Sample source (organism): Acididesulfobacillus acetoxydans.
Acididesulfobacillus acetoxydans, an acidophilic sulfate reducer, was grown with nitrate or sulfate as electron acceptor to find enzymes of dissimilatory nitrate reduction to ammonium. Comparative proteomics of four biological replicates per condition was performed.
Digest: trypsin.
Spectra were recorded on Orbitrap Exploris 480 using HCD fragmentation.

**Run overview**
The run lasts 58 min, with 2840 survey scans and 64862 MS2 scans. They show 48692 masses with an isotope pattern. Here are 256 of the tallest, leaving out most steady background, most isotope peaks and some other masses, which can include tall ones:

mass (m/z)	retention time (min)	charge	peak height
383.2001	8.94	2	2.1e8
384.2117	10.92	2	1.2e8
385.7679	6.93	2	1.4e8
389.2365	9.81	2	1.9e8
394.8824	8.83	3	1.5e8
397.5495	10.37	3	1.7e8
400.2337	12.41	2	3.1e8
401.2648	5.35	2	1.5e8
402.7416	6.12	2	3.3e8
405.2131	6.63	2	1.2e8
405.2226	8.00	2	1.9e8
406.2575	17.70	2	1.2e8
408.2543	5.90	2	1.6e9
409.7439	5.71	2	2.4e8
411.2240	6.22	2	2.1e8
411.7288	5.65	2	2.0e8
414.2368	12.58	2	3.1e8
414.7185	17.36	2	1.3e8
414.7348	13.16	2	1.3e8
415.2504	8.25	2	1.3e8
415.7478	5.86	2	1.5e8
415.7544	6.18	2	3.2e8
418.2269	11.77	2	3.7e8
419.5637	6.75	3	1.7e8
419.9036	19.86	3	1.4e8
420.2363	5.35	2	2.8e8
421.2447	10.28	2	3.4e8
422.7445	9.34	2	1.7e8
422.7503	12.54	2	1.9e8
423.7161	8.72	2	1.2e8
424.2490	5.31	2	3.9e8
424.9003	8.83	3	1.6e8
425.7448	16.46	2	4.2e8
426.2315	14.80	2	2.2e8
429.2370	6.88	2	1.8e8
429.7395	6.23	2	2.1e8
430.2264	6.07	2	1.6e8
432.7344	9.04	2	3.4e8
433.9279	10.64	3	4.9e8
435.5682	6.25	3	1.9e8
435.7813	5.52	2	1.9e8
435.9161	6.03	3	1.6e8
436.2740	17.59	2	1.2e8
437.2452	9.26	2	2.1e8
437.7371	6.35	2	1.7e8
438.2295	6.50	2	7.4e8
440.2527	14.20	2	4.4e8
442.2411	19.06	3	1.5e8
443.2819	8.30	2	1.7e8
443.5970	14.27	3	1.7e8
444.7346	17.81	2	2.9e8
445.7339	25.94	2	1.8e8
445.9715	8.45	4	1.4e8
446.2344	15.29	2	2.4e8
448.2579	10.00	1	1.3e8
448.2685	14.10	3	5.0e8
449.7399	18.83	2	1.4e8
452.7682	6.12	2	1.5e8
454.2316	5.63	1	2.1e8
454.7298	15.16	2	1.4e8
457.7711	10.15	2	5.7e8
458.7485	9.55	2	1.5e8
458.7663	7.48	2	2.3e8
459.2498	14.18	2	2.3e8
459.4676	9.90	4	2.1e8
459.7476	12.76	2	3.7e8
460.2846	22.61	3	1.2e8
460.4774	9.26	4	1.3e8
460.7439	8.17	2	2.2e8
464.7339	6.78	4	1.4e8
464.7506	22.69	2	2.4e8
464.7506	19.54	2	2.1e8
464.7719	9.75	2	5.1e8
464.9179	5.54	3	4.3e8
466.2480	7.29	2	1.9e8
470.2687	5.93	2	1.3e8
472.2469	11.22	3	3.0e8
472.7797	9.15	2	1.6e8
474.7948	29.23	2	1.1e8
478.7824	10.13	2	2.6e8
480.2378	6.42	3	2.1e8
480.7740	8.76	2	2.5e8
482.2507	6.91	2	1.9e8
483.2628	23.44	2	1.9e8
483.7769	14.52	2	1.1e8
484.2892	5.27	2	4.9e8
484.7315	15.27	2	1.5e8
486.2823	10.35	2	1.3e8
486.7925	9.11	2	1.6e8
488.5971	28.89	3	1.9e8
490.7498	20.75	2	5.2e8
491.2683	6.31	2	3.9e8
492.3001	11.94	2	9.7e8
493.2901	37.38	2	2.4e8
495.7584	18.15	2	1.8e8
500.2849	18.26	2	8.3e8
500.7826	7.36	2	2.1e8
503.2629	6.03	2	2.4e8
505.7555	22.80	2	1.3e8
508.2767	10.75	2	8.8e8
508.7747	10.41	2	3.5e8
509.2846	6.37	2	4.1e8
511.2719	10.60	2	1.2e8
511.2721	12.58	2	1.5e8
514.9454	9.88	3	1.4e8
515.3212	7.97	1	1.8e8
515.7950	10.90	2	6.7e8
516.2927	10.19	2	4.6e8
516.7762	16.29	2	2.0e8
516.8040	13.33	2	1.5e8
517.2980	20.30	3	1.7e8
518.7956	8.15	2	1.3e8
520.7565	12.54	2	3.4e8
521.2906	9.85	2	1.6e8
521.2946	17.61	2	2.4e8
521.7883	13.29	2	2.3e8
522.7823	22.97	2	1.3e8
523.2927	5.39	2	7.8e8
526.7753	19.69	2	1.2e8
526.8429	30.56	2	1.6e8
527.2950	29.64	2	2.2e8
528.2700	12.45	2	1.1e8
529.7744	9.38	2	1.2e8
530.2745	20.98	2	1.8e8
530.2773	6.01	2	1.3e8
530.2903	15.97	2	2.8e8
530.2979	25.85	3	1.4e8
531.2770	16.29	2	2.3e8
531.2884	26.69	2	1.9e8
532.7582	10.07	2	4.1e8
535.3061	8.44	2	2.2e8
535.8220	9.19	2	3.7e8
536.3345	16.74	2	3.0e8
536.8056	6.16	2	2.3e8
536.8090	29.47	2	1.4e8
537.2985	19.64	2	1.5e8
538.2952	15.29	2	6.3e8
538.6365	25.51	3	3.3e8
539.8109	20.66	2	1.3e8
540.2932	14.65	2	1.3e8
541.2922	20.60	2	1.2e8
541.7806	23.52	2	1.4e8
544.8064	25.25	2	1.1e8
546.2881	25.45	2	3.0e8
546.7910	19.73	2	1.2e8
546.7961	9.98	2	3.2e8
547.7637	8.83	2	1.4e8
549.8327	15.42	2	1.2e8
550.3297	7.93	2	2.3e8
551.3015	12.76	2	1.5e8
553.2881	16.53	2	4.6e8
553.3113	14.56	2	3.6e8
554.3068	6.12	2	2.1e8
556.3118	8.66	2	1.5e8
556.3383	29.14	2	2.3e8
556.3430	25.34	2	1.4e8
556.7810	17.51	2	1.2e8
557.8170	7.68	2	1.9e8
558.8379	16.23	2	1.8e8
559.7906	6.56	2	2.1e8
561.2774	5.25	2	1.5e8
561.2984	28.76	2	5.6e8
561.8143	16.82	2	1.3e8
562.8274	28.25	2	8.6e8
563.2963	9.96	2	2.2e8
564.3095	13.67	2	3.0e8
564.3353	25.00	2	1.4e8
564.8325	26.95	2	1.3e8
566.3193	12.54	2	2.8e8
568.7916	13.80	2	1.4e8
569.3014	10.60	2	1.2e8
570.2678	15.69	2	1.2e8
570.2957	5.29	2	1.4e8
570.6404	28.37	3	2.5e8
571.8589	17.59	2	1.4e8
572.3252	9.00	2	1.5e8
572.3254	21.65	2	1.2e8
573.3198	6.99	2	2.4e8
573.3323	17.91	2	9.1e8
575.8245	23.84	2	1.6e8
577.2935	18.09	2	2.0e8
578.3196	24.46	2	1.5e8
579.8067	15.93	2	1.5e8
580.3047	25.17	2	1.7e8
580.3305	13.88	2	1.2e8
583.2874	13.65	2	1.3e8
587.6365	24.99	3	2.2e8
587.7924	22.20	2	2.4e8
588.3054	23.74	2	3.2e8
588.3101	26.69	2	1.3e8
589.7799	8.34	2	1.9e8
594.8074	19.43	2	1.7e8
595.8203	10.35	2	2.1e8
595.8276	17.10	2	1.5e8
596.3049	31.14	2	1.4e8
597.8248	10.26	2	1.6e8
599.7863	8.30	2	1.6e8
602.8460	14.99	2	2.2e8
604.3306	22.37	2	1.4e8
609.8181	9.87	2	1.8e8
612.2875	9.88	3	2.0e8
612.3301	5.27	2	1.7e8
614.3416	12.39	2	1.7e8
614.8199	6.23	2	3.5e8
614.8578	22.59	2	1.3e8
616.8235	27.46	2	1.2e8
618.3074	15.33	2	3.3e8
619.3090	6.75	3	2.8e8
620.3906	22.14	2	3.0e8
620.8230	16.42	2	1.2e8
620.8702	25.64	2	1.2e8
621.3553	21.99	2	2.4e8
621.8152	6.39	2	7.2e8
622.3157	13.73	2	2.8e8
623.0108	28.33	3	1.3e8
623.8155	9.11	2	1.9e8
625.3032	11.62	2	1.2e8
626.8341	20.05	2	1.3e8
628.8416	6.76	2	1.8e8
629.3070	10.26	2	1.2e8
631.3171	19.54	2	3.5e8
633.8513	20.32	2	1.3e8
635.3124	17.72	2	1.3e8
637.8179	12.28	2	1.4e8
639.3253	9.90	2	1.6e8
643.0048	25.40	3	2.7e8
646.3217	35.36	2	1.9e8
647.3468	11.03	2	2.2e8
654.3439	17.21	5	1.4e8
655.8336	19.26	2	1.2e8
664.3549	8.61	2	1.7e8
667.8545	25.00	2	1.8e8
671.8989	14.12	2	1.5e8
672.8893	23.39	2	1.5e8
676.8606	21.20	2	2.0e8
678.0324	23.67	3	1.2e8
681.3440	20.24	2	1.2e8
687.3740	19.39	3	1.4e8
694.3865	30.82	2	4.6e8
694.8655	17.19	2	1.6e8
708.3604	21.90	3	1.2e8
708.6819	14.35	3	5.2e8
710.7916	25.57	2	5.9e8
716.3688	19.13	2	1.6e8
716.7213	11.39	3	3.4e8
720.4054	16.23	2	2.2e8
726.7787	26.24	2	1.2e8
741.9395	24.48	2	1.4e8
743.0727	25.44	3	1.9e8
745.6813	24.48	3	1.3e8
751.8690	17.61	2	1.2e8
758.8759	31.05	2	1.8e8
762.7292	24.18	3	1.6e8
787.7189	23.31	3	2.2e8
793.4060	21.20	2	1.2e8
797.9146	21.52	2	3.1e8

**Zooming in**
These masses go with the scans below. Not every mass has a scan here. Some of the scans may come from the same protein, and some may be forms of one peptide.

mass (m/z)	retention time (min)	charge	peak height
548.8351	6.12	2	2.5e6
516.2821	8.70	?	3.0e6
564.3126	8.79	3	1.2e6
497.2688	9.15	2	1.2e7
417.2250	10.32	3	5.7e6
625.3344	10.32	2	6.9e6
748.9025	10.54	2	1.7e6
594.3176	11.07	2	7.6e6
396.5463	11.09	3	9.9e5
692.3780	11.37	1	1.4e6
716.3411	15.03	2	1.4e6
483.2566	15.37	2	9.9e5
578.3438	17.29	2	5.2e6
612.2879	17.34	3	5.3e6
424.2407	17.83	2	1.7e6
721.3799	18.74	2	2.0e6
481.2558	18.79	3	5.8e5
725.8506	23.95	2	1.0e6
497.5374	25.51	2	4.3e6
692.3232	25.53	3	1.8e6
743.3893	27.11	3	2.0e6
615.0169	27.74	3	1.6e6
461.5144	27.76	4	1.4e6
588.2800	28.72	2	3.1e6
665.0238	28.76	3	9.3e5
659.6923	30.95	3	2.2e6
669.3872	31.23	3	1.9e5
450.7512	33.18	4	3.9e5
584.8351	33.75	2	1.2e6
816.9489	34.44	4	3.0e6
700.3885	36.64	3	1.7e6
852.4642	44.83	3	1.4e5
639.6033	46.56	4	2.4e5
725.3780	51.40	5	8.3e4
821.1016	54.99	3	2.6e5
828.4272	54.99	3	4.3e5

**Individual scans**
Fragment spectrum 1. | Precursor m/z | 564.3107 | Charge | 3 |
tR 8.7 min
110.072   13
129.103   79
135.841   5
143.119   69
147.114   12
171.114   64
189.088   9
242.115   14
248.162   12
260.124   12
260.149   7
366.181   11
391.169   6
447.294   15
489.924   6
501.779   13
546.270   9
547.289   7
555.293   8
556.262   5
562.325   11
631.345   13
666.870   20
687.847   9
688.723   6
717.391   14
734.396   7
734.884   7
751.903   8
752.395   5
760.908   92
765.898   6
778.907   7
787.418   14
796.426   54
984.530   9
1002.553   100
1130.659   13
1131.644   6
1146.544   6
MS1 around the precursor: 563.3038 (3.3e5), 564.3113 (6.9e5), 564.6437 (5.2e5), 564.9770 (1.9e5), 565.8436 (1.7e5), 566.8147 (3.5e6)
ID: VASTAMKPETLDAKTK, 99%
Source protein: Carboxymuconolactone decarboxylase (DEACI_0858, A0A8S0XAP5)
Explained peaks:
  1002.553 y9
  760.908 y14^2+
  129.103 y1-H2O
  143.119 a2
  171.114 b2
  796.426 y15^2+
  666.870 y12^2+
  447.294 y4
  717.391 y13^2+
  787.418 y15-H2O^2+
  242.115 internal-AST-H2O
  501.779 y9^2+
  1130.659 y10
  631.345 y11^2+
  260.124 internal-AST
  147.114 y1
  248.162 y2
  562.325 y5
  189.088 internal-ST
  751.903 y14-H2O^2+
  391.169 internal-STAM
  556.262 internal-PETLD
  752.395 y14-NH3^2+

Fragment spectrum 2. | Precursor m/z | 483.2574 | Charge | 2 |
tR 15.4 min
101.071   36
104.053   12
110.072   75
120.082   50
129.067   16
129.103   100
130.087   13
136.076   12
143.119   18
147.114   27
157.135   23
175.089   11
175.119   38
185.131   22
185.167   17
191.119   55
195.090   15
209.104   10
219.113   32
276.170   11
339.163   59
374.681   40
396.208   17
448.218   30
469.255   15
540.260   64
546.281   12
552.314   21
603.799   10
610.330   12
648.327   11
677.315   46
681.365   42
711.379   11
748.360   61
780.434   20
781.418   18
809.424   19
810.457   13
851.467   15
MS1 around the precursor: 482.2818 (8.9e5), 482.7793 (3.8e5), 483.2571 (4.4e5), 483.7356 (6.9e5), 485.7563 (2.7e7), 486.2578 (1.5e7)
ID: GVQEYITR, 99%
Source protein: Type I phosphodiesterase / nucleotide pyrophosphatase (DEACI_0140, A0A8S0X6W5)
Explained peaks:
  129.103 a2
  681.365 y5
  175.119 y1
  101.071 Q immonium
  809.424 y6
  396.208 y6-H2O^2+
  136.076 Y immonium
  276.170 y2

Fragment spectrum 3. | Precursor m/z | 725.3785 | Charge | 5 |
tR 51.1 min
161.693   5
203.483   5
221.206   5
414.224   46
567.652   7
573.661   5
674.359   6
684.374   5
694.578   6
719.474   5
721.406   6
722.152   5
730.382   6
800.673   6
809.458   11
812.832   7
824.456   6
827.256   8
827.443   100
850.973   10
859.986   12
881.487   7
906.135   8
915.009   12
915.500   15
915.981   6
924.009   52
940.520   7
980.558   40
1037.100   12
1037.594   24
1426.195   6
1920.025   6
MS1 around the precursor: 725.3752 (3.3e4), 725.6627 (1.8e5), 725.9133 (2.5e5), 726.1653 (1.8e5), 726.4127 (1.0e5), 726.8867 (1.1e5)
ID: no confident match

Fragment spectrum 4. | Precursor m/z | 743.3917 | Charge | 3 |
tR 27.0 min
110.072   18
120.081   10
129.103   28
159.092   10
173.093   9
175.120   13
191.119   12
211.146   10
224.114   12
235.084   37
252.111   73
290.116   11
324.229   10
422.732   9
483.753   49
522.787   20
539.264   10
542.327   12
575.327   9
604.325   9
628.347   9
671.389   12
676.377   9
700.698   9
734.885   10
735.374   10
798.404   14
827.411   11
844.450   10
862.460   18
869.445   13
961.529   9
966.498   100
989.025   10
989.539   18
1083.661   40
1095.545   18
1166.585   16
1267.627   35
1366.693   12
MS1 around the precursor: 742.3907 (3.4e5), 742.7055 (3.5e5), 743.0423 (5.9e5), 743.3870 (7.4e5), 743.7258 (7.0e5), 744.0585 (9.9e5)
ID: NHPLLTWVTAEPAGHNAMLR, 99%
Source protein: Chorismate dehydratase (mqnA, A0A8S0WXP0)
Explained peaks:
  966.498 y9
  252.111 b2
  483.753 y9^2+
  235.084 b2-NH3
  1267.627 y12
  522.787 b9-H2O^2+
  1095.545 y10
  862.460 b7
  110.072 H immonium
  1166.585 y11
  798.404 y7
  869.445 y8
  175.120 y1
  1366.693 y13
  224.114 a2
  827.411 y15^2+
  539.264 y10-H2O^2+
  159.092 W immonium
  324.229 internal-PLL
  211.146 internal-PL
  989.025 y18^2+
  844.450 b7-H2O
  961.529 b8
  604.325 y5
  422.732 b7-H2O^2+
  575.327 b5
  676.377 b6
  173.093 internal-TA

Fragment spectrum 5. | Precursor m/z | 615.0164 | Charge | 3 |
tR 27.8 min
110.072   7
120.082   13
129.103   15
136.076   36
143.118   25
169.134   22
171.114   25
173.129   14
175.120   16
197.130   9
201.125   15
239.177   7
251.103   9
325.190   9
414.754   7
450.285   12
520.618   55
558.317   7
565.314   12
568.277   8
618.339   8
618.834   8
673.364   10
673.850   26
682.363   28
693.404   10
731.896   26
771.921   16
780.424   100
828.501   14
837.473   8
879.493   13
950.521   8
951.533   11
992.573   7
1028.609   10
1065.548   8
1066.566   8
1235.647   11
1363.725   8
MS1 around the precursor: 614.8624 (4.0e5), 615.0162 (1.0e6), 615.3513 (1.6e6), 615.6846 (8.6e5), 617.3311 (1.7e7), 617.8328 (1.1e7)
ID: GLLPVQNELWKDKFR, 99%
Source protein: CobQ/CobB/MinD/ParA nucleotide binding domain protein (DEACI_4121, A0A8S0W5M2)
Explained peaks:
  780.424 y12^2+
  520.618 y12^3+
  682.363 y10^2+
  731.896 y11^2+
  673.850 y10-NH3^2+
  171.114 b2
  143.118 a2
  169.134 internal-PV-CO
  771.921 y12-NH3^2+
  175.120 y1
  879.493 y6
  120.082 F immonium
  450.285 y3
  565.314 y4
  1235.647 y9
  673.364 y10-H2O^2+
  693.404 y5
  197.130 internal-PV
  325.190 internal-PVQ
  618.339 y9^2+
  568.277 internal-PVQNE
  1363.725 y10
  558.317 y13^3+
  992.573 y7

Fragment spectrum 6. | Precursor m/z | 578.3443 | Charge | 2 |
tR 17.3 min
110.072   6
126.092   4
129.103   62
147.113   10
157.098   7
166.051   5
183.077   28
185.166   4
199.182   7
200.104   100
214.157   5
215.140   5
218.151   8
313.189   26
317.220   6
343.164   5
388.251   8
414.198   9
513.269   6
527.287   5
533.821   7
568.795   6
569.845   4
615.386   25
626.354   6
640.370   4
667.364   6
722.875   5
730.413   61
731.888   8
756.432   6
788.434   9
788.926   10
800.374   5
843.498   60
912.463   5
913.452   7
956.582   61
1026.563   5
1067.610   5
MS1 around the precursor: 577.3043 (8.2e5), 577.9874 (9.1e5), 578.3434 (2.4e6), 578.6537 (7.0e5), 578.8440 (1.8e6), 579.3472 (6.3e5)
ID: AQLLDGK(+42.01)AVAK, 99%
Source protein: Bifunctional protein FolD (folD, A0A8S0WGR9)
Explained peaks:
  200.104 b2
  129.103 y1-H2O
  956.582 y9
  730.413 y7
  843.498 y8
  183.077 b2-NH3
  313.189 b3
  615.386 y6
  147.113 y1
  414.198 internal-DGK(+42.01)A
  218.151 y2
  533.821 y10-H2O^2+
  317.220 y3
  1067.610 y10-NH3
  343.164 internal-DGK(+42.01)
  126.092 K(ac)-NH3 immonium

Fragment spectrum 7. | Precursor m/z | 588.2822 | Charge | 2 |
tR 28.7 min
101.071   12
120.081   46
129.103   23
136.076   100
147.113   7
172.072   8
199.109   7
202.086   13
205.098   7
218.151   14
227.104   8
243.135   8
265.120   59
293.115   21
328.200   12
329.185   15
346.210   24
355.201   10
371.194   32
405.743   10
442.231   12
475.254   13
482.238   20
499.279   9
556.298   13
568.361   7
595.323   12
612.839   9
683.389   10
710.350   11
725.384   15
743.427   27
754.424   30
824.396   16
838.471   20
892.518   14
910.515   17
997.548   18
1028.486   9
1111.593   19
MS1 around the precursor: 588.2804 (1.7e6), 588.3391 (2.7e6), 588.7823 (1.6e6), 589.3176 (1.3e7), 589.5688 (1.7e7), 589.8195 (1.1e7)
ID: FGFNDIYSGR, 99%
Source protein: Type I phosphodiesterase / nucleotide pyrophosphatase (DEACI_0140, A0A8S0X6W5)
Explained peaks:
  136.076 Y immonium
  120.081 F immonium
  482.238 y4
  824.396 y7
  595.323 y5
  710.350 y6
  1028.486 y9
  205.098 b2

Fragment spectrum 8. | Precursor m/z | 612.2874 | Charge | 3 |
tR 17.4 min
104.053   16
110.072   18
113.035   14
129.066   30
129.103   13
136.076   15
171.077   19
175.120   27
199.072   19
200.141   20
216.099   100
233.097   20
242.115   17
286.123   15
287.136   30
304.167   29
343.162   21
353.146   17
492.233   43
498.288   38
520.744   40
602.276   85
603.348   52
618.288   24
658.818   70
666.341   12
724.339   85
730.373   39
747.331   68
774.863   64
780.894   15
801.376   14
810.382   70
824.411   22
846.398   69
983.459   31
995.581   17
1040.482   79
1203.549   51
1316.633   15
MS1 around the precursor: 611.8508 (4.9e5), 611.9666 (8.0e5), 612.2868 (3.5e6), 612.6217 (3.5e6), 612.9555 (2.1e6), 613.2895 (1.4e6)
ID: TNATMLYGHVENAEER, 99%
Source protein: Aminodeoxyfutalosine synthase (mqnE, A0A8S0WGB4)
Explained peaks:
  216.099 b2
  602.276 y10^2+
  724.339 y12^2+
  1040.482 y9
  810.382 y14^2+
  658.818 y11^2+
  846.398 y7
  747.331 y6
  774.863 y13^2+
  1203.549 y10
  492.233 y8^2+
  520.744 y9^2+
  983.459 y8
  287.136 b3
  304.167 y2
  175.120 y1
  618.288 y5
  343.162 internal-VEN
  233.097 internal-TM
  199.072 b2-NH3
  110.072 H immonium
  104.053 M immonium
  1316.633 y11
  136.076 Y immonium
  801.376 y14-H2O^2+

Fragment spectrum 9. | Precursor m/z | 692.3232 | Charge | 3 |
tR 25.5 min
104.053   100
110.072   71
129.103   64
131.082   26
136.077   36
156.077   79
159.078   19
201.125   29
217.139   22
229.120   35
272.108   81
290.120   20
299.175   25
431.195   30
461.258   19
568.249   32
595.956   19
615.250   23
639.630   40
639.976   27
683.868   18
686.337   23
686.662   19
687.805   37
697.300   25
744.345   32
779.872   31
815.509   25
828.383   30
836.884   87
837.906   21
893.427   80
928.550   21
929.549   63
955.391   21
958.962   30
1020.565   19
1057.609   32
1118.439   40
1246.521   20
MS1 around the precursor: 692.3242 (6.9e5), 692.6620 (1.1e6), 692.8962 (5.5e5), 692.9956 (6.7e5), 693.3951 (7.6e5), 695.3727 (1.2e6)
ID: GTMLNALKQYEEEHSSTH, 99%
Source protein: Bacterial regulatory proteins, tetR family (DEACI_2924, A0A8S0XYY8)
Explained peaks:
  104.053 M immonium
  836.884 y14^2+
  272.108 b3-H2O
  893.427 y15^2+
  156.077 y1
  110.072 H immonium
  1118.439 y9
  687.805 y11^2+
  136.077 Y immonium
  568.249 y5
  744.345 y12^2+
  779.872 y13^2+
  958.962 y16^2+
  828.383 y14-NH3^2+
  431.195 y4
  131.082 a2
  299.175 internal-LNA
  697.300 y6
  615.250 y10-NH3^2+
  686.337 precursor-H2O^3+
  955.391 y8
  1246.521 y10
  290.120 b3
  595.956 y15^3+
  686.662 precursor-NH3^3+
  159.078 b2

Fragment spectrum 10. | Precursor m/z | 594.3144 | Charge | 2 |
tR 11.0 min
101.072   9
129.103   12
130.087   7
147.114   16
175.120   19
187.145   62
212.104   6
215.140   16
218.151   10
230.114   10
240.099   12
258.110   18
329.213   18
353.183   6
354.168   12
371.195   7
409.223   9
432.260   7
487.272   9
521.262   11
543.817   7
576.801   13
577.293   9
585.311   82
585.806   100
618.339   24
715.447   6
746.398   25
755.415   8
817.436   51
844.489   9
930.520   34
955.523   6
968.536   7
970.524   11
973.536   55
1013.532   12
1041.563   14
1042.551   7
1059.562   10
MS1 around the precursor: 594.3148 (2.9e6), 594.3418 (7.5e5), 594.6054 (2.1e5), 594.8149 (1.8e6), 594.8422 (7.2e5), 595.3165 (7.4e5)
ID: QEIAQWREK, 99%
Source protein: Bifunctional protein FolD (folD, A0A8S0WGR9)
Explained peaks:
  585.806 precursor-NH3^2+
  585.311 precursor-H2O^2+
  817.436 y6
  930.520 y7
  746.398 y5
  618.339 y4
  258.110 b2
  147.114 y1
  1041.563 y8-H2O
  354.168 b3-NH3
  240.099 b2-H2O
  129.103 y1-H2O
  521.262 b8^2+
  230.114 a2
  1059.562 y8
  409.223 y6^2+
  101.072 a1
  371.195 b3
  432.260 y3
  130.087 y1-NH3
  353.183 b3-H2O
Likely interfering peptide: TIEEERLVAK [z=2] - b2 215.140, y2 218.151, y6 715.447, y7 844.489, b8 970.524, y8 973.536

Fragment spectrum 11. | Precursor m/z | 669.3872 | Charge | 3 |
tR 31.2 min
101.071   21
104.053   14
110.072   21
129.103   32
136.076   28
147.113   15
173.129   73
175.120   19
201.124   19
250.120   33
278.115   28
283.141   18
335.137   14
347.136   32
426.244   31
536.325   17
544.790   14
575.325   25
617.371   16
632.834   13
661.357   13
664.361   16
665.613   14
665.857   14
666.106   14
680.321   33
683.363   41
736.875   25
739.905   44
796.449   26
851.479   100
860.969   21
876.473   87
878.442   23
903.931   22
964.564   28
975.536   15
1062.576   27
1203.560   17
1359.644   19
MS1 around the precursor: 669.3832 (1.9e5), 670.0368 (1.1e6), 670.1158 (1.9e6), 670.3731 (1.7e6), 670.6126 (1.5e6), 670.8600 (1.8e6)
ID: unknown

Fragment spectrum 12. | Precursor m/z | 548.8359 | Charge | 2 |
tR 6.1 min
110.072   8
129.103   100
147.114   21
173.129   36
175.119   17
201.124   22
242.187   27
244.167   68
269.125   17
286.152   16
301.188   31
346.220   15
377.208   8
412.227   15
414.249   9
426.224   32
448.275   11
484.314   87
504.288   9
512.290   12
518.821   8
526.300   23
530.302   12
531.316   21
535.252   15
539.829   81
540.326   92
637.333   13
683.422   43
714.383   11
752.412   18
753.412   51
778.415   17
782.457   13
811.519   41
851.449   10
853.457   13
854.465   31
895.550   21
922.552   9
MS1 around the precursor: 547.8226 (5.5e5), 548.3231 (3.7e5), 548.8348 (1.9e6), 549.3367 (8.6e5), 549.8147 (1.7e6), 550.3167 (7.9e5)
ID: ERKPLLQGR, 95%
Source protein: Mycofactocin maturase MftC (DEACI_2419, A0A8S0WYZ7)
Explained peaks:
  540.326 precursor-NH3^2+
  484.314 y8^2+
  539.829 precursor-H2O^2+
  683.422 y6
  811.519 y7
  175.119 y1
  269.125 b2-NH3
  286.152 b2
  922.552 b8
  414.249 b3

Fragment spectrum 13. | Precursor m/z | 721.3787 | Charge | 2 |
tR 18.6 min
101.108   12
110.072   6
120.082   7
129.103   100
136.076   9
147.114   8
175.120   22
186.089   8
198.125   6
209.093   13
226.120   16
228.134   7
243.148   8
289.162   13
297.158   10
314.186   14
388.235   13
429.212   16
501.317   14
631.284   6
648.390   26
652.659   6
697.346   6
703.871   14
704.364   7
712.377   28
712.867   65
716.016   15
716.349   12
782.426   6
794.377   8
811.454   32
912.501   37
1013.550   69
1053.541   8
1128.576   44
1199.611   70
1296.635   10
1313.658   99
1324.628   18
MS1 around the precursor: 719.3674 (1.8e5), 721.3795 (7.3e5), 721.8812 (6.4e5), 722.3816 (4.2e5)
ID: KNADTTYFIVNR, 99%
Source protein: Aminodeoxyfutalosine synthase (mqnE, A0A8S0WGB4)
Explained peaks:
  1313.658 y11
  1199.611 y10
  1013.550 y8
  712.867 precursor-NH3^2+
  1128.576 y9
  912.501 y7
  811.454 y6
  712.377 precursor-H2O^2+
  648.390 y5
  175.120 y1
  226.120 b2-NH3
  429.212 b4
  501.317 y4
  314.186 b3
  388.235 y3
  289.162 y2
  101.108 a1
  1296.635 y11-NH3
  297.158 b3-NH3
  136.076 Y immonium
  243.148 b2
  186.089 internal-NA
  794.377 b7
  120.082 F immonium

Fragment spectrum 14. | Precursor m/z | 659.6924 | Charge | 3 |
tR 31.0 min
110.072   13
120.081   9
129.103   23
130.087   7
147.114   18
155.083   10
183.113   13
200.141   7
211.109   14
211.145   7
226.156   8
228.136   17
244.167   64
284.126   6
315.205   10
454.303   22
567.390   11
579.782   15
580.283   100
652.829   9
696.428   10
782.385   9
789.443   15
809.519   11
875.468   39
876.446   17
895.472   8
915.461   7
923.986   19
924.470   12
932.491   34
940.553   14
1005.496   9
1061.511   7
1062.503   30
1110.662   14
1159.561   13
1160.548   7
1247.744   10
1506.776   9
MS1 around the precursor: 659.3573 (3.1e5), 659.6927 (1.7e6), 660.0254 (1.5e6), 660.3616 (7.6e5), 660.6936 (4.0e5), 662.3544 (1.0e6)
ID: LNGDTQTHGIMIELPLPK, 99%
Source protein: Bifunctional protein FolD (folD, A0A8S0WGR9)
Explained peaks:
  244.167 y2
  875.468 y16^2+
  932.491 y17^2+
  129.103 y1-H2O
  454.303 y4
  923.986 y17-NH3^2+
  147.114 y1
  228.136 b2
  789.443 y14^2+
  211.109 b2-NH3
  940.553 y8
  1110.662 y10
  110.072 H immonium
  567.390 y5
  809.519 y7
  696.428 y6
  226.156 y2-H2O
  200.141 a2
  130.087 y1-NH3
  211.145 internal-LP

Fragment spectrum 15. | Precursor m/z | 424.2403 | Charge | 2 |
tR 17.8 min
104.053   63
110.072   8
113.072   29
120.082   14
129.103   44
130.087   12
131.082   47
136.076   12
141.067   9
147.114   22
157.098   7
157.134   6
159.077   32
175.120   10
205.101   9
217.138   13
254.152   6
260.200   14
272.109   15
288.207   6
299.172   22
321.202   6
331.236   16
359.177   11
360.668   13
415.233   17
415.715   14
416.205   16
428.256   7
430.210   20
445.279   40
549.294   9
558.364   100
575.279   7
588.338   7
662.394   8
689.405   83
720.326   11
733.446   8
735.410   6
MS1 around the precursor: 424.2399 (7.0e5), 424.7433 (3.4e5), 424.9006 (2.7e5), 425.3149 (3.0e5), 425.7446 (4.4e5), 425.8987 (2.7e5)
ID: GTMLNALK, 99%
Source protein: Bacterial regulatory proteins, tetR family (DEACI_2924, A0A8S0XYY8)
Explained peaks:
  558.364 y5
  689.405 y6
  104.053 M immonium
  131.082 a2
  129.103 y1-H2O
  445.279 y4
  159.077 b2
  147.114 y1
  299.172 internal-LNA
  415.233 precursor-H2O^2+
  331.236 y3
  272.109 b3-H2O
  260.200 y2
  130.087 y1-NH3
  359.177 internal-MLN
  141.067 b2-H2O
  428.256 y4-NH3

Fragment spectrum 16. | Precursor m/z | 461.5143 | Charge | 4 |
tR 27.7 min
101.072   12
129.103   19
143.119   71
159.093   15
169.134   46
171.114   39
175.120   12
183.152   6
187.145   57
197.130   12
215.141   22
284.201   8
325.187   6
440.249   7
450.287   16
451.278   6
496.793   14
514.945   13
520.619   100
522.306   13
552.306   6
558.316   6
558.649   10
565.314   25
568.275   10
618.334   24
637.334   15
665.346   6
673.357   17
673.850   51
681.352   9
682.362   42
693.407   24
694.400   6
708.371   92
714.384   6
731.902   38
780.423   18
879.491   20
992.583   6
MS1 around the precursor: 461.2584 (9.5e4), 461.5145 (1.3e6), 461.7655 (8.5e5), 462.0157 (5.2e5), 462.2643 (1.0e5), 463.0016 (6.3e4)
Same neutral mass as scan 5, in a different charge state and at about the same time. Shared peaks include that scan's y6, y7, y9^2+, y10^2+, y11^2+, y12^2+, y12^3+ and y13^3+.
ID: GLLPVQNELWKDKFR, 99%
Source protein: CobQ/CobB/MinD/ParA nucleotide binding domain protein (DEACI_4121, A0A8S0W5M2)
Explained peaks:
  520.619 y12^3+
  143.119 a2
  673.850 y10-NH3^2+
  169.134 internal-PV-CO
  682.362 y10^2+
  171.114 b2
  731.902 y11^2+
  565.314 y4
  618.334 y9^2+
  693.407 y5
  879.491 y6
  780.423 y12^2+
  673.357 y10-H2O^2+
  450.287 y3
  159.093 W immonium
  496.793 y7^2+
  197.130 internal-PV
  175.120 y1
  101.072 Q immonium
  558.649 y13^3+ isotope
  568.275 internal-PVQNE
  284.201 b3
  440.249 y6^2+
  558.316 y13^3+
  325.187 internal-PVQ
  552.306 y8-H2O^2+
  992.583 y7

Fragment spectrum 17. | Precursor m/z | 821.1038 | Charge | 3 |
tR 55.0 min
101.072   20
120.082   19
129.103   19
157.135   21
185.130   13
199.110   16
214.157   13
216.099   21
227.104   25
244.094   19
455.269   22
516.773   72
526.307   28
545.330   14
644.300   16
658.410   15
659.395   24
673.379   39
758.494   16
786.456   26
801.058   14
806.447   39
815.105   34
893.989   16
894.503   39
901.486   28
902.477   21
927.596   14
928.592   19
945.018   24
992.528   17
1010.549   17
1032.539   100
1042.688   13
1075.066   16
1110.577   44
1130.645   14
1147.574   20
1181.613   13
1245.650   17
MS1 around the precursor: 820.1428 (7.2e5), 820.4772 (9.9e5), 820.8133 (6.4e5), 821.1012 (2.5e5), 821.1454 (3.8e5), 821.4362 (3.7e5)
ID: ALPPFLAFLDQTDPEFAQAIEK, 60%; else anything else, 40%
Source protein: Carboxymuconolactone decarboxylase (DEACI_0858, A0A8S0XAP5), if the peptide is right
Explained peaks:
  1032.539 y9
  516.773 y9^2+
  806.447 y7
  673.379 internal-PPFLAF
  815.105 precursor-H2O^3+
  526.307 b5
  455.269 internal-LPPF
  157.135 a2
  1147.574 y10
  101.072 Q immonium
  129.103 y1-H2O
  120.082 F immonium
  185.130 b2

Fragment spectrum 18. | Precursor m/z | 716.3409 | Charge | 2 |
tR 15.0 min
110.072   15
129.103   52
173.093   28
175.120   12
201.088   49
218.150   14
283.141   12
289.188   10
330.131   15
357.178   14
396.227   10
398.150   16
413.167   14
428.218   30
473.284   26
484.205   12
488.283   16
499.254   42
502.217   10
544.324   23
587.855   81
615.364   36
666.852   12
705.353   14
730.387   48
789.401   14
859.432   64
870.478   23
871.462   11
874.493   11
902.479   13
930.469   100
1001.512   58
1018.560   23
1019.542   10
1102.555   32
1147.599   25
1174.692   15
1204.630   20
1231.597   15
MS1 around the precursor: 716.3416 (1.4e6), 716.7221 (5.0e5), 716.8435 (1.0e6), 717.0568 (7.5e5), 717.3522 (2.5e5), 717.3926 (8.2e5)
ID: AEETAAEDAAGAGLR, 99%
Source protein: Uncharacterized protein (DEACI_0249, A0A8S0Y099)
Explained peaks:
  930.469 y10
  859.432 y9
  1001.512 y11
  201.088 b2
  730.387 y8
  615.364 y7
  1102.555 y12
  173.093 a2
  473.284 y5
  544.324 y6
  330.131 b3
  1231.597 y13
  413.167 b4-H2O
  484.205 b5-H2O
  175.120 y1
  502.217 b5

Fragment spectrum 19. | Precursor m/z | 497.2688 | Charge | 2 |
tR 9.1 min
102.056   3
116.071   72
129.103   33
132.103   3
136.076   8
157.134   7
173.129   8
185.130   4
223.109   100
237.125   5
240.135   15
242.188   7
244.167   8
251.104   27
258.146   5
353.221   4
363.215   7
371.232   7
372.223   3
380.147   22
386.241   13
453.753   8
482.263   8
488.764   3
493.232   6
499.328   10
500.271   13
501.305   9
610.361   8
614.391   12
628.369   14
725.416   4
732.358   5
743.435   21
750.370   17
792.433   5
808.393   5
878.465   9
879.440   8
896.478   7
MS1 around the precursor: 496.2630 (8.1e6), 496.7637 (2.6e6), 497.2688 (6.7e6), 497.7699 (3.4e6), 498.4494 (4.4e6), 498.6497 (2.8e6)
ID: SYELKEKP, 99%
Source protein: Aminodeoxyfutalosine synthase (mqnE, A0A8S0WGB4)
Explained peaks:
  223.109 a2
  116.071 y1
  251.104 b2
  380.147 b3
  743.435 y6
  750.370 b6
  240.135 internal-KE-H2O
  386.241 internal-KEK
  500.271 internal-ELKE
  614.391 y5
  499.328 internal-LKEK
  878.465 b7
  501.305 y4
  136.076 Y immonium
  244.167 y2
  453.753 y7^2+
  371.232 internal-ELK
  242.188 internal-LK
  363.215 y6-H2O^2+
  493.232 b4
  732.358 b6-H2O
  258.146 internal-KE
  353.221 internal-ELK-H2O
  102.056 E immonium
  372.223 y6^2+

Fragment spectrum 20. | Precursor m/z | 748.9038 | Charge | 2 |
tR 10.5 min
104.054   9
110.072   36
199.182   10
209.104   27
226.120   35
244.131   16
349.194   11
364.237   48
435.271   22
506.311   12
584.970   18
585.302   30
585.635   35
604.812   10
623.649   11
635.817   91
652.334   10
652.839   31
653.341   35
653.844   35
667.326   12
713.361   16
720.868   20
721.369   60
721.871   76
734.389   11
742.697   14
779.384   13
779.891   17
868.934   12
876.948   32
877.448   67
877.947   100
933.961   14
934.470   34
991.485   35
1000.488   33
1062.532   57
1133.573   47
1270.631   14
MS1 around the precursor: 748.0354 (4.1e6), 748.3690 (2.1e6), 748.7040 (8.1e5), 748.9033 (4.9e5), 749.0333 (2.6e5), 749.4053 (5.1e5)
ID: IIHAAGAETGQVMAK, 99%
Source protein: Aminodeoxyfutalosine synthase (mqnE, A0A8S0WGB4)
Explained peaks:
  635.817 y13^2+
  1062.532 y11
  364.237 b3
  1133.573 y12
  110.072 H immonium
  991.485 y10
  934.470 y9
  435.271 b4
  1270.631 y13
  506.311 b5
  349.194 y3
  734.389 y7
  199.182 a2
  104.054 M immonium

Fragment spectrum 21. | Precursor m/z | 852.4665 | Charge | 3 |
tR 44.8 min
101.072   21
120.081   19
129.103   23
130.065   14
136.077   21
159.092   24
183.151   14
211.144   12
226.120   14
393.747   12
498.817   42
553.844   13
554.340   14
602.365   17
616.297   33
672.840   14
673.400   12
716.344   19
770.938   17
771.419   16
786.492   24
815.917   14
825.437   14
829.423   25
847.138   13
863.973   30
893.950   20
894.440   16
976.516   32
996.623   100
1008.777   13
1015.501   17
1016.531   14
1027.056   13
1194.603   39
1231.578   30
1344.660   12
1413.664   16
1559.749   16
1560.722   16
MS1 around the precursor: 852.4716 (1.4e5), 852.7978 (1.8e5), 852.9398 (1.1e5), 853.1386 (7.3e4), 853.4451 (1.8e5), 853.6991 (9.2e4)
ID: ERPFGEIWTDLSQPILAGLKER, 90%
Source protein: Mycofactocin maturase MftC (DEACI_2419, A0A8S0WYZ7)
Explained peaks:
  996.623 y9
  498.817 y9^2+
  616.297 b10^2+
  863.973 y15^2+
  1231.578 b10
  829.423 b7
  786.492 y7
  159.092 W immonium
  101.072 Q immonium
  120.081 F immonium
  716.344 b6
  770.938 y14^2+
  602.365 y5
  1015.501 b8
  1559.749 b13
  1413.664 b12-H2O
  672.840 b11^2+
  226.120 internal-QP
  183.151 internal-PI-CO
  554.340 y10-NH3^2+
  553.844 y10-H2O^2+
  393.747 y7^2+
  673.400 y6
  211.144 internal-PI
  1344.660 b11

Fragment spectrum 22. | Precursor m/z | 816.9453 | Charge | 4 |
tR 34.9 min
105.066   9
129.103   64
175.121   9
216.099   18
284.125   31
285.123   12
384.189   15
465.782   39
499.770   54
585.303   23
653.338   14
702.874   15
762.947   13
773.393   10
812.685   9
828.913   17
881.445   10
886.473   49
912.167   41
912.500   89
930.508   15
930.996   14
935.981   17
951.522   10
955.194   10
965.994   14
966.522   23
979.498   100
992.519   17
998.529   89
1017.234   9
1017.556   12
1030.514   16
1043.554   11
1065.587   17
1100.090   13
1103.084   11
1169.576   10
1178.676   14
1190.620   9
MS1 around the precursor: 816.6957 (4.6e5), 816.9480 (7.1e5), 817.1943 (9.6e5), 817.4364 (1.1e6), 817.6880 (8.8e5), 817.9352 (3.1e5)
ID: not identified

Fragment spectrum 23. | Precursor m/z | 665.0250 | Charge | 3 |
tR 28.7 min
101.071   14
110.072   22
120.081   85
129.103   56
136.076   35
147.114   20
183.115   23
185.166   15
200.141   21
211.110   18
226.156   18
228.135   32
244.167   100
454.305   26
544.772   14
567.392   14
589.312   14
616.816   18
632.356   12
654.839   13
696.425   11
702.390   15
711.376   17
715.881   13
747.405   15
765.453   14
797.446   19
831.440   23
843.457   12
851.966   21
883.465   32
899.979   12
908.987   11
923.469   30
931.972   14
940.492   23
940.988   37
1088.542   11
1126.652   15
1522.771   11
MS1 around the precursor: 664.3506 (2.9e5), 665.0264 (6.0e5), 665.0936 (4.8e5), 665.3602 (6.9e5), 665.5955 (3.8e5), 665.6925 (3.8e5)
Compared with scan 14, the neutral mass is about 16.00 Da heavier. Shared peaks include scan 14's b2, y1, y2, y4, y5 and y6. Shifted by that mass, divided by the ion's charge: scan 14's y10 to 1126.652, y14^2+ to 797.446, y16^2+ to 883.465, y17^2+ to 940.492.
ID: LNGDTQTHGIM(+15.99)IELPLPK, 99%
Source protein: Bifunctional protein FolD (folD, A0A8S0WGR9)
Explained peaks:
  244.167 y2
  129.103 y1-H2O
  940.988 y17^2+ isotope
  228.135 b2
  883.465 y16^2+
  454.305 y4
  940.492 y17^2+
  110.072 H immonium
  200.141 a2
  147.114 y1
  797.446 y14^2+
  211.110 b2-NH3
  226.156 y2-H2O
  1126.652 y10
  101.071 Q immonium
  931.972 y17-NH3^2+
  567.392 y5
  589.312 y16^3+
  632.356 y11^2+
  696.425 y6

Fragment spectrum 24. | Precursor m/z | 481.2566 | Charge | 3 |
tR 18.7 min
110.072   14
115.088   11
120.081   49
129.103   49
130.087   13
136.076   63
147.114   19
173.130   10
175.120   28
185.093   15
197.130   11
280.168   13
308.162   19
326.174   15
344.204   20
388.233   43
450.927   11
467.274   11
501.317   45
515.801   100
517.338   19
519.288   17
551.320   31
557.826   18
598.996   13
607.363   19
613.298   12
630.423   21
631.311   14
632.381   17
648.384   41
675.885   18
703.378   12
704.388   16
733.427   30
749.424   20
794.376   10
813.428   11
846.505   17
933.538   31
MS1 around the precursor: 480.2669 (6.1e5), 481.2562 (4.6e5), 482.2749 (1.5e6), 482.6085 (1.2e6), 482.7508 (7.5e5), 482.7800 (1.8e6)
Same neutral mass as scan 13, at another charge and at about the same time. The peaks in common include that scan's b7, y1, y3, y4 and y5.
ID: KNADTTYFIVNR, 90%
Source protein: Aminodeoxyfutalosine synthase (mqnE, A0A8S0WGB4)
Explained peaks:
  136.076 Y immonium
  120.081 F immonium
  501.317 y4
  388.233 y3
  648.384 y5
  175.120 y1
  631.311 b6
  613.298 b6-H2O
  794.376 b7

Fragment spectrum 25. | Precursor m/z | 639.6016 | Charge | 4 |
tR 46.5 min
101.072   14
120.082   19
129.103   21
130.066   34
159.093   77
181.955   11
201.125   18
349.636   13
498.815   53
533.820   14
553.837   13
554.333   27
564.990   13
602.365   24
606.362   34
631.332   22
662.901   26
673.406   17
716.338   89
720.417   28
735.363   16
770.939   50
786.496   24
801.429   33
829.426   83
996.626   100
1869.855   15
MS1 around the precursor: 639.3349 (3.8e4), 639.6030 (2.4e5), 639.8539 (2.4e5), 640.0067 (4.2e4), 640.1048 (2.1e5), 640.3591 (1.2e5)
The same neutral mass as scan 21, at another charge, but 2 min later. The peaks in common include that scan's b6, b7, y5, y6, y7, y9, y9^2+ and y14^2+.
ID: ERPFGEIWTDLSQPILAGLKER, 90%
Source protein: Mycofactocin maturase MftC (DEACI_2419, A0A8S0WYZ7)
Explained peaks:
  996.626 y9
  716.338 b6
  829.426 b7
  159.093 W immonium
  498.815 y9^2+
  770.939 y14^2+
  606.362 y11^2+
  801.429 a7
  720.417 y13^2+
  554.333 y10-NH3^2+
  662.901 y12^2+
  602.365 y5
  786.496 y7
  120.082 F immonium
  201.125 internal-LS
  673.406 y6
  101.072 Q immonium
  553.837 y10-H2O^2+

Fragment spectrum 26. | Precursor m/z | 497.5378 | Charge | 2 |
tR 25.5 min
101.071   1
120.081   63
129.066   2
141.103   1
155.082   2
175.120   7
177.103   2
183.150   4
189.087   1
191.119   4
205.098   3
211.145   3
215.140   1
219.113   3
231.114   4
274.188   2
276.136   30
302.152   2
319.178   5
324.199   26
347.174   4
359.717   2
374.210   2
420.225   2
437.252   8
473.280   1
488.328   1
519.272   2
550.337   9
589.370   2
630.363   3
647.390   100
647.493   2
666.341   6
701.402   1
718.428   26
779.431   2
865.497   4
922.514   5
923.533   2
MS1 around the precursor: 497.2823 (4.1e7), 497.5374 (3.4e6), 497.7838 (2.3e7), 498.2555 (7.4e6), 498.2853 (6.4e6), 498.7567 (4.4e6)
ID: not identified
A peptide near this m/z would explain some peaks: AGFAPLYVR [z=2] - b2 129.066, y1 175.120, y2 274.188, b3 276.136, b4 347.174, y3 437.252, y4 550.337, y5 647.390, y6 718.428, y7 865.497, y8 922.514

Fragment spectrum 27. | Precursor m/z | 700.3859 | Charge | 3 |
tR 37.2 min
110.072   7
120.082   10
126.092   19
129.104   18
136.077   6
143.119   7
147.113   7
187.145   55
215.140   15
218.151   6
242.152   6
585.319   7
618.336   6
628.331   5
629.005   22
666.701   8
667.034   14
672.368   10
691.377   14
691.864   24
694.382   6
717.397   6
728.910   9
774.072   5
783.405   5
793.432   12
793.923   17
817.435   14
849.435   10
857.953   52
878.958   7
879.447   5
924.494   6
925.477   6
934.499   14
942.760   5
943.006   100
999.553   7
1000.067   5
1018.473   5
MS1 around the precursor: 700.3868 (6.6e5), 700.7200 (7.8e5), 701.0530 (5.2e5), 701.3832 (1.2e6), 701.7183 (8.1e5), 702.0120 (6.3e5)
Relative to scan 10, the neutral mass is about 911.52 Da heavier. The peaks in common include that scan's y1, y4 and y6.
ID: TLK(+42.01)EEIRQEIAQWREK, 99%
Source protein: Bifunctional protein FolD (folD, A0A8S0WGR9)
Explained peaks:
  943.006 y14^2+
  187.145 a2
  857.953 y13^2+
  629.005 y14^3+
  126.092 K(ac)-NH3 immonium
  129.104 y1-H2O
  215.140 b2
  817.435 y6
  667.034 y15^3+ isotope
  934.499 y14-NH3^2+
  793.432 y12^2+
  672.368 y10^2+
  849.435 y13-NH3^2+
  728.910 y11^2+
  666.701 y15^3+
  585.319 b9^2+
  999.553 y15^2+
  147.113 y1
  143.119 K(ac) immonium
  694.382 precursor-H2O^3+
  618.336 y4

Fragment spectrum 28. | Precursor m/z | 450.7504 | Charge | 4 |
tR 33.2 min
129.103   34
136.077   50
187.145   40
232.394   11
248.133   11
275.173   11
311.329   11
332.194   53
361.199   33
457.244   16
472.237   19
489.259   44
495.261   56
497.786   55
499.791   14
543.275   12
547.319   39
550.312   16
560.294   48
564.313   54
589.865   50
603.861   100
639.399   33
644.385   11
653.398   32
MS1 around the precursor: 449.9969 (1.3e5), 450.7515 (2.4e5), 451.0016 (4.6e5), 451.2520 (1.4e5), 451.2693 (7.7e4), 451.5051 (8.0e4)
ID: TLKEEIRQEIAQWR, 90%
Source protein: Bifunctional protein FolD (folD, A0A8S0WGR9)
Explained peaks:
  564.313 b9^2+
  560.294 y4
  489.259 y3
  187.145 a2
  361.199 y2
  472.237 y3-NH3
  499.791 b8^2+
  543.275 y4-NH3

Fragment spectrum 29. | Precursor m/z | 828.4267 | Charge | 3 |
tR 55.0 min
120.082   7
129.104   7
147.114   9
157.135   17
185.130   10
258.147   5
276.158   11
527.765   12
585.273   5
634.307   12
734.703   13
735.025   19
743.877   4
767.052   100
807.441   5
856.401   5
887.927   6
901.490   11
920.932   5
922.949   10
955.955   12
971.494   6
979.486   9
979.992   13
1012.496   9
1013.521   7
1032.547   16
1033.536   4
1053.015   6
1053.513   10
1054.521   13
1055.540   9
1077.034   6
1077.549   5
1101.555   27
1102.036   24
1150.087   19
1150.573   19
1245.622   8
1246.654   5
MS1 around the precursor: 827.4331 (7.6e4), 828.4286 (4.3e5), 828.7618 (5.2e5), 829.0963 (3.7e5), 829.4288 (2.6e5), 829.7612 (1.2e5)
ID: ALPPFLAFLDQTDPEFAQAIEK with a sodium ion in place of a proton (+21.982 Da); the site is not settled, 40%; else anything else, 60%
Source protein: Carboxymuconolactone decarboxylase (DEACI_0858, A0A8S0XAP5), if the peptide is right
Explained peaks:
  767.052 y20^3+
  1101.555 y19^2+
  1150.087 y20^2+
  157.135 a2
  734.703 y19^3+
  1054.521 y9
  979.992 y17^2+ isotope
  527.765 y9^2+
  276.158 y2
  922.949 y16^2+
  185.130 b2
  1053.513 y18^2+ isotope
  147.114 y1
  979.486 y17^2+
  129.104 y1-H2O
  120.082 F immonium
  1053.015 y18^2+
  258.147 y2-H2O
  585.273 y10^2+

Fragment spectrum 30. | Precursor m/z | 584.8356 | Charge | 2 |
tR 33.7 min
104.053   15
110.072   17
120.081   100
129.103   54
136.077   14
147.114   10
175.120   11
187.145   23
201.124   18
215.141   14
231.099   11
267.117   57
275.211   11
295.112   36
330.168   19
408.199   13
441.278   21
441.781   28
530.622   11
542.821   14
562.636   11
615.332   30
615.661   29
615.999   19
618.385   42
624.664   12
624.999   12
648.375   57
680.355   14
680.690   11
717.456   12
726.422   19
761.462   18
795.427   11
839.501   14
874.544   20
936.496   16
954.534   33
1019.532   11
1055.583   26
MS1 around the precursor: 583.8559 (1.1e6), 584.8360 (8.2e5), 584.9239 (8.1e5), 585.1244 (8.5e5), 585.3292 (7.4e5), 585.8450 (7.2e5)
ID: ITDLYGFIVK, 99%
Source protein: Type I phosphodiesterase / nucleotide pyrophosphatase (DEACI_0140, A0A8S0X6W5)
Explained peaks:
  120.081 F immonium
  129.103 y1-H2O
  954.534 y8
  1055.583 y9
  187.145 a2
  726.422 y6
  330.168 b3
  136.077 Y immonium
  215.141 b2
  839.501 y7
  147.114 y1

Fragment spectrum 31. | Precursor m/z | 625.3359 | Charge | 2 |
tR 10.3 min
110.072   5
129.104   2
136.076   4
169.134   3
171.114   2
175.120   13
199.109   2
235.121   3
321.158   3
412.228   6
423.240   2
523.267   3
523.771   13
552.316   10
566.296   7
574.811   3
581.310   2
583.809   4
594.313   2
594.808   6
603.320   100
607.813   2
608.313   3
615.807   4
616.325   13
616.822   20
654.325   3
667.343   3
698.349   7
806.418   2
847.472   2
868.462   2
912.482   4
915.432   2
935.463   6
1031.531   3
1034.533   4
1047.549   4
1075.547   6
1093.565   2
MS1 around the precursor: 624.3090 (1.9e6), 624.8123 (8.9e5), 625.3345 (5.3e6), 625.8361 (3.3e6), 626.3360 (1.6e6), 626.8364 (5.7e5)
ID: TPVERDTLYR, 99%
Source protein: Aminodeoxyfutalosine synthase (mqnE, A0A8S0WGB4)
Explained peaks:
  616.822 precursor-NH3^2+
  616.325 precursor-H2O^2+
  175.120 y1
  552.316 y4
  698.349 b6
  566.296 b5-NH3
  412.228 y6^2+
  1075.547 b9
  935.463 y7-NH3
  912.482 b8
  1047.549 a9
  1034.533 y8-NH3
  136.076 Y immonium
  667.343 y5
  574.811 y9^2+
  321.158 y2-NH3
  171.114 a2
  806.418 y6-NH3
  199.109 b2

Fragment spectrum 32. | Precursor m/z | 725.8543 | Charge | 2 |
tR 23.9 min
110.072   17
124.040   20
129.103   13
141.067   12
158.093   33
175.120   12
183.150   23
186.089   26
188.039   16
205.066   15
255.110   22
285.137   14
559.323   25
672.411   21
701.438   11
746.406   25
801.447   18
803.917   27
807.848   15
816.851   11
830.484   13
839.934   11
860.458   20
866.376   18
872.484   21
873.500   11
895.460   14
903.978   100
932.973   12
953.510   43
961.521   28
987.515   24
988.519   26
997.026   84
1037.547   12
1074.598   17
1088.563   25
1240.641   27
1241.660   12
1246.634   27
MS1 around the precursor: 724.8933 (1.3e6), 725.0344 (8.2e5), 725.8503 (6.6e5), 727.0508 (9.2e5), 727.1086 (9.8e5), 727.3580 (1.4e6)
ID: GM(+15.99)GTTDAEIAEALR, 99%
Source protein: Carboxymuconolactone decarboxylase (DEACI_0858, A0A8S0XAP5)
Explained peaks:
  158.093 y1-NH3
  1246.634 y12
  988.519 y9 isotope
  559.323 y5
  1088.563 y10
  987.515 y9
  872.484 y8
  672.411 y6
  801.447 y7
  205.066 b2
  175.120 y1
  141.067 b2-CH4SO

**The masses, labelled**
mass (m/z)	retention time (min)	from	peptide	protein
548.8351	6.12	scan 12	ERKPLLQGR	Mycofactocin maturase MftC (A0A8S0WYZ7)
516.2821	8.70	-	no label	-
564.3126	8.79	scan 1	VASTAMKPETLDAKTK	Carboxymuconolactone decarboxylase (A0A8S0XAP5)
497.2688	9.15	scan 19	SYELKEKP	mqnE
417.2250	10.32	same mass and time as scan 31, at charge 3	TPVERDTLYR	mqnE
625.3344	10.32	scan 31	TPVERDTLYR	mqnE
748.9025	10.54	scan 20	IIHAAGAETGQVMAK	mqnE
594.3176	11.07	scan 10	QEIAQWREK	folD
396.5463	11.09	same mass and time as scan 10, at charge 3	QEIAQWREK	folD
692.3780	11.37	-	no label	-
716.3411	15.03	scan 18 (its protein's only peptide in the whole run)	AEETAAEDAAGAGLR	Uncharacterized protein (A0A8S0Y099) (rests on one peptide)
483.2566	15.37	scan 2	GVQEYITR	Type I phosphodiesterase / nucleotide pyrophosphatase (A0A8S0X6W5)
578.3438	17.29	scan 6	AQLLDGK(+42.01)AVAK	folD
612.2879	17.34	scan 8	TNATMLYGHVENAEER	mqnE
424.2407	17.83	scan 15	GTMLNALK	Bacterial regulatory proteins, tetR family (A0A8S0XYY8)
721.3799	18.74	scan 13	KNADTTYFIVNR	mqnE
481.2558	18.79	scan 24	KNADTTYFIVNR	mqnE
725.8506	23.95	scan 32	GM(+15.99)GTTDAEIAEALR	Carboxymuconolactone decarboxylase (A0A8S0XAP5)
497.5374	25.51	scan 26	no label	-
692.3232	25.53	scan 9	GTMLNALKQYEEEHSSTH	Bacterial regulatory proteins, tetR family (A0A8S0XYY8)
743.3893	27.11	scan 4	NHPLLTWVTAEPAGHNAMLR	mqnA
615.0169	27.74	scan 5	GLLPVQNELWKDKFR	CobQ/CobB/MinD/ParA nucleotide binding domain protein (A0A8S0W5M2)
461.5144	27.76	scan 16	GLLPVQNELWKDKFR	CobQ/CobB/MinD/ParA nucleotide binding domain protein (A0A8S0W5M2)
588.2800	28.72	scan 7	FGFNDIYSGR	Type I phosphodiesterase / nucleotide pyrophosphatase (A0A8S0X6W5)
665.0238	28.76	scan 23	LNGDTQTHGIM(+15.99)IELPLPK	folD
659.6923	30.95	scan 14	LNGDTQTHGIMIELPLPK	folD
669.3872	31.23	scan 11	no label	-
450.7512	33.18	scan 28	TLKEEIRQEIAQWR	folD
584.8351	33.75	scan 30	ITDLYGFIVK	Type I phosphodiesterase / nucleotide pyrophosphatase (A0A8S0X6W5)
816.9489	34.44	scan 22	no label	-
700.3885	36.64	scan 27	TLK(+42.01)EEIRQEIAQWREK	folD
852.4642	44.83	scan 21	ERPFGEIWTDLSQPILAGLKER	Mycofactocin maturase MftC (A0A8S0WYZ7)
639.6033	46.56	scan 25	ERPFGEIWTDLSQPILAGLKER	Mycofactocin maturase MftC (A0A8S0WYZ7)
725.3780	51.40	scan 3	no label	-
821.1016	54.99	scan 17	ALPPFLAFLDQTDPEFAQAIEK (uncertain)	Carboxymuconolactone decarboxylase (A0A8S0XAP5), if the peptide is right
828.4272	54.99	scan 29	ALPPFLAFLDQTDPEFAQAIEK, carrying a sodium ion in place of a proton (+21.982 Da) at an undetermined site (only a guess)	Carboxymuconolactone decarboxylase (A0A8S0XAP5), if the peptide is right

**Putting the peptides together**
- Scans 1 and 32: 2 peptides of Carboxymuconolactone decarboxylase (DEACI_0858, A0A8S0XAP5). These scans cover residues 24-39 and 65-78 of its 102 residues. Scans 17 and 29 may belong here too.
- Scans 2, 7 and 30: 3 peptides of Type I phosphodiesterase / nucleotide pyrophosphatase (DEACI_0140, A0A8S0X6W5). These scans cover residues 159-166, 215-224 and 498-507 of its 515 residues.
- Scans 6, 10, 14, 23, 27 and 28: 5 peptides of Bifunctional protein FolD (folD, A0A8S0WGR9). These scans cover residues 2-28 and 84-101 of its 284 residues.
- Scans 8, 13, 19, 20, 24 and 31: 5 peptides of Aminodeoxyfutalosine synthase (mqnE, A0A8S0WGB4). These scans cover residues 51-62, 216-231, 326-340, 353-362 and 366-373 of its 373 residues.
- Scans 9 and 15: 2 peptides of Bacterial regulatory proteins, tetR family (DEACI_2924, A0A8S0XYY8). These scans cover residues 178-195 of its 195 residues.
- Scans 12, 21 and 25: 2 peptides of Mycofactocin maturase MftC (DEACI_2419, A0A8S0WYZ7). These scans cover residues 321-349 of its 399 residues.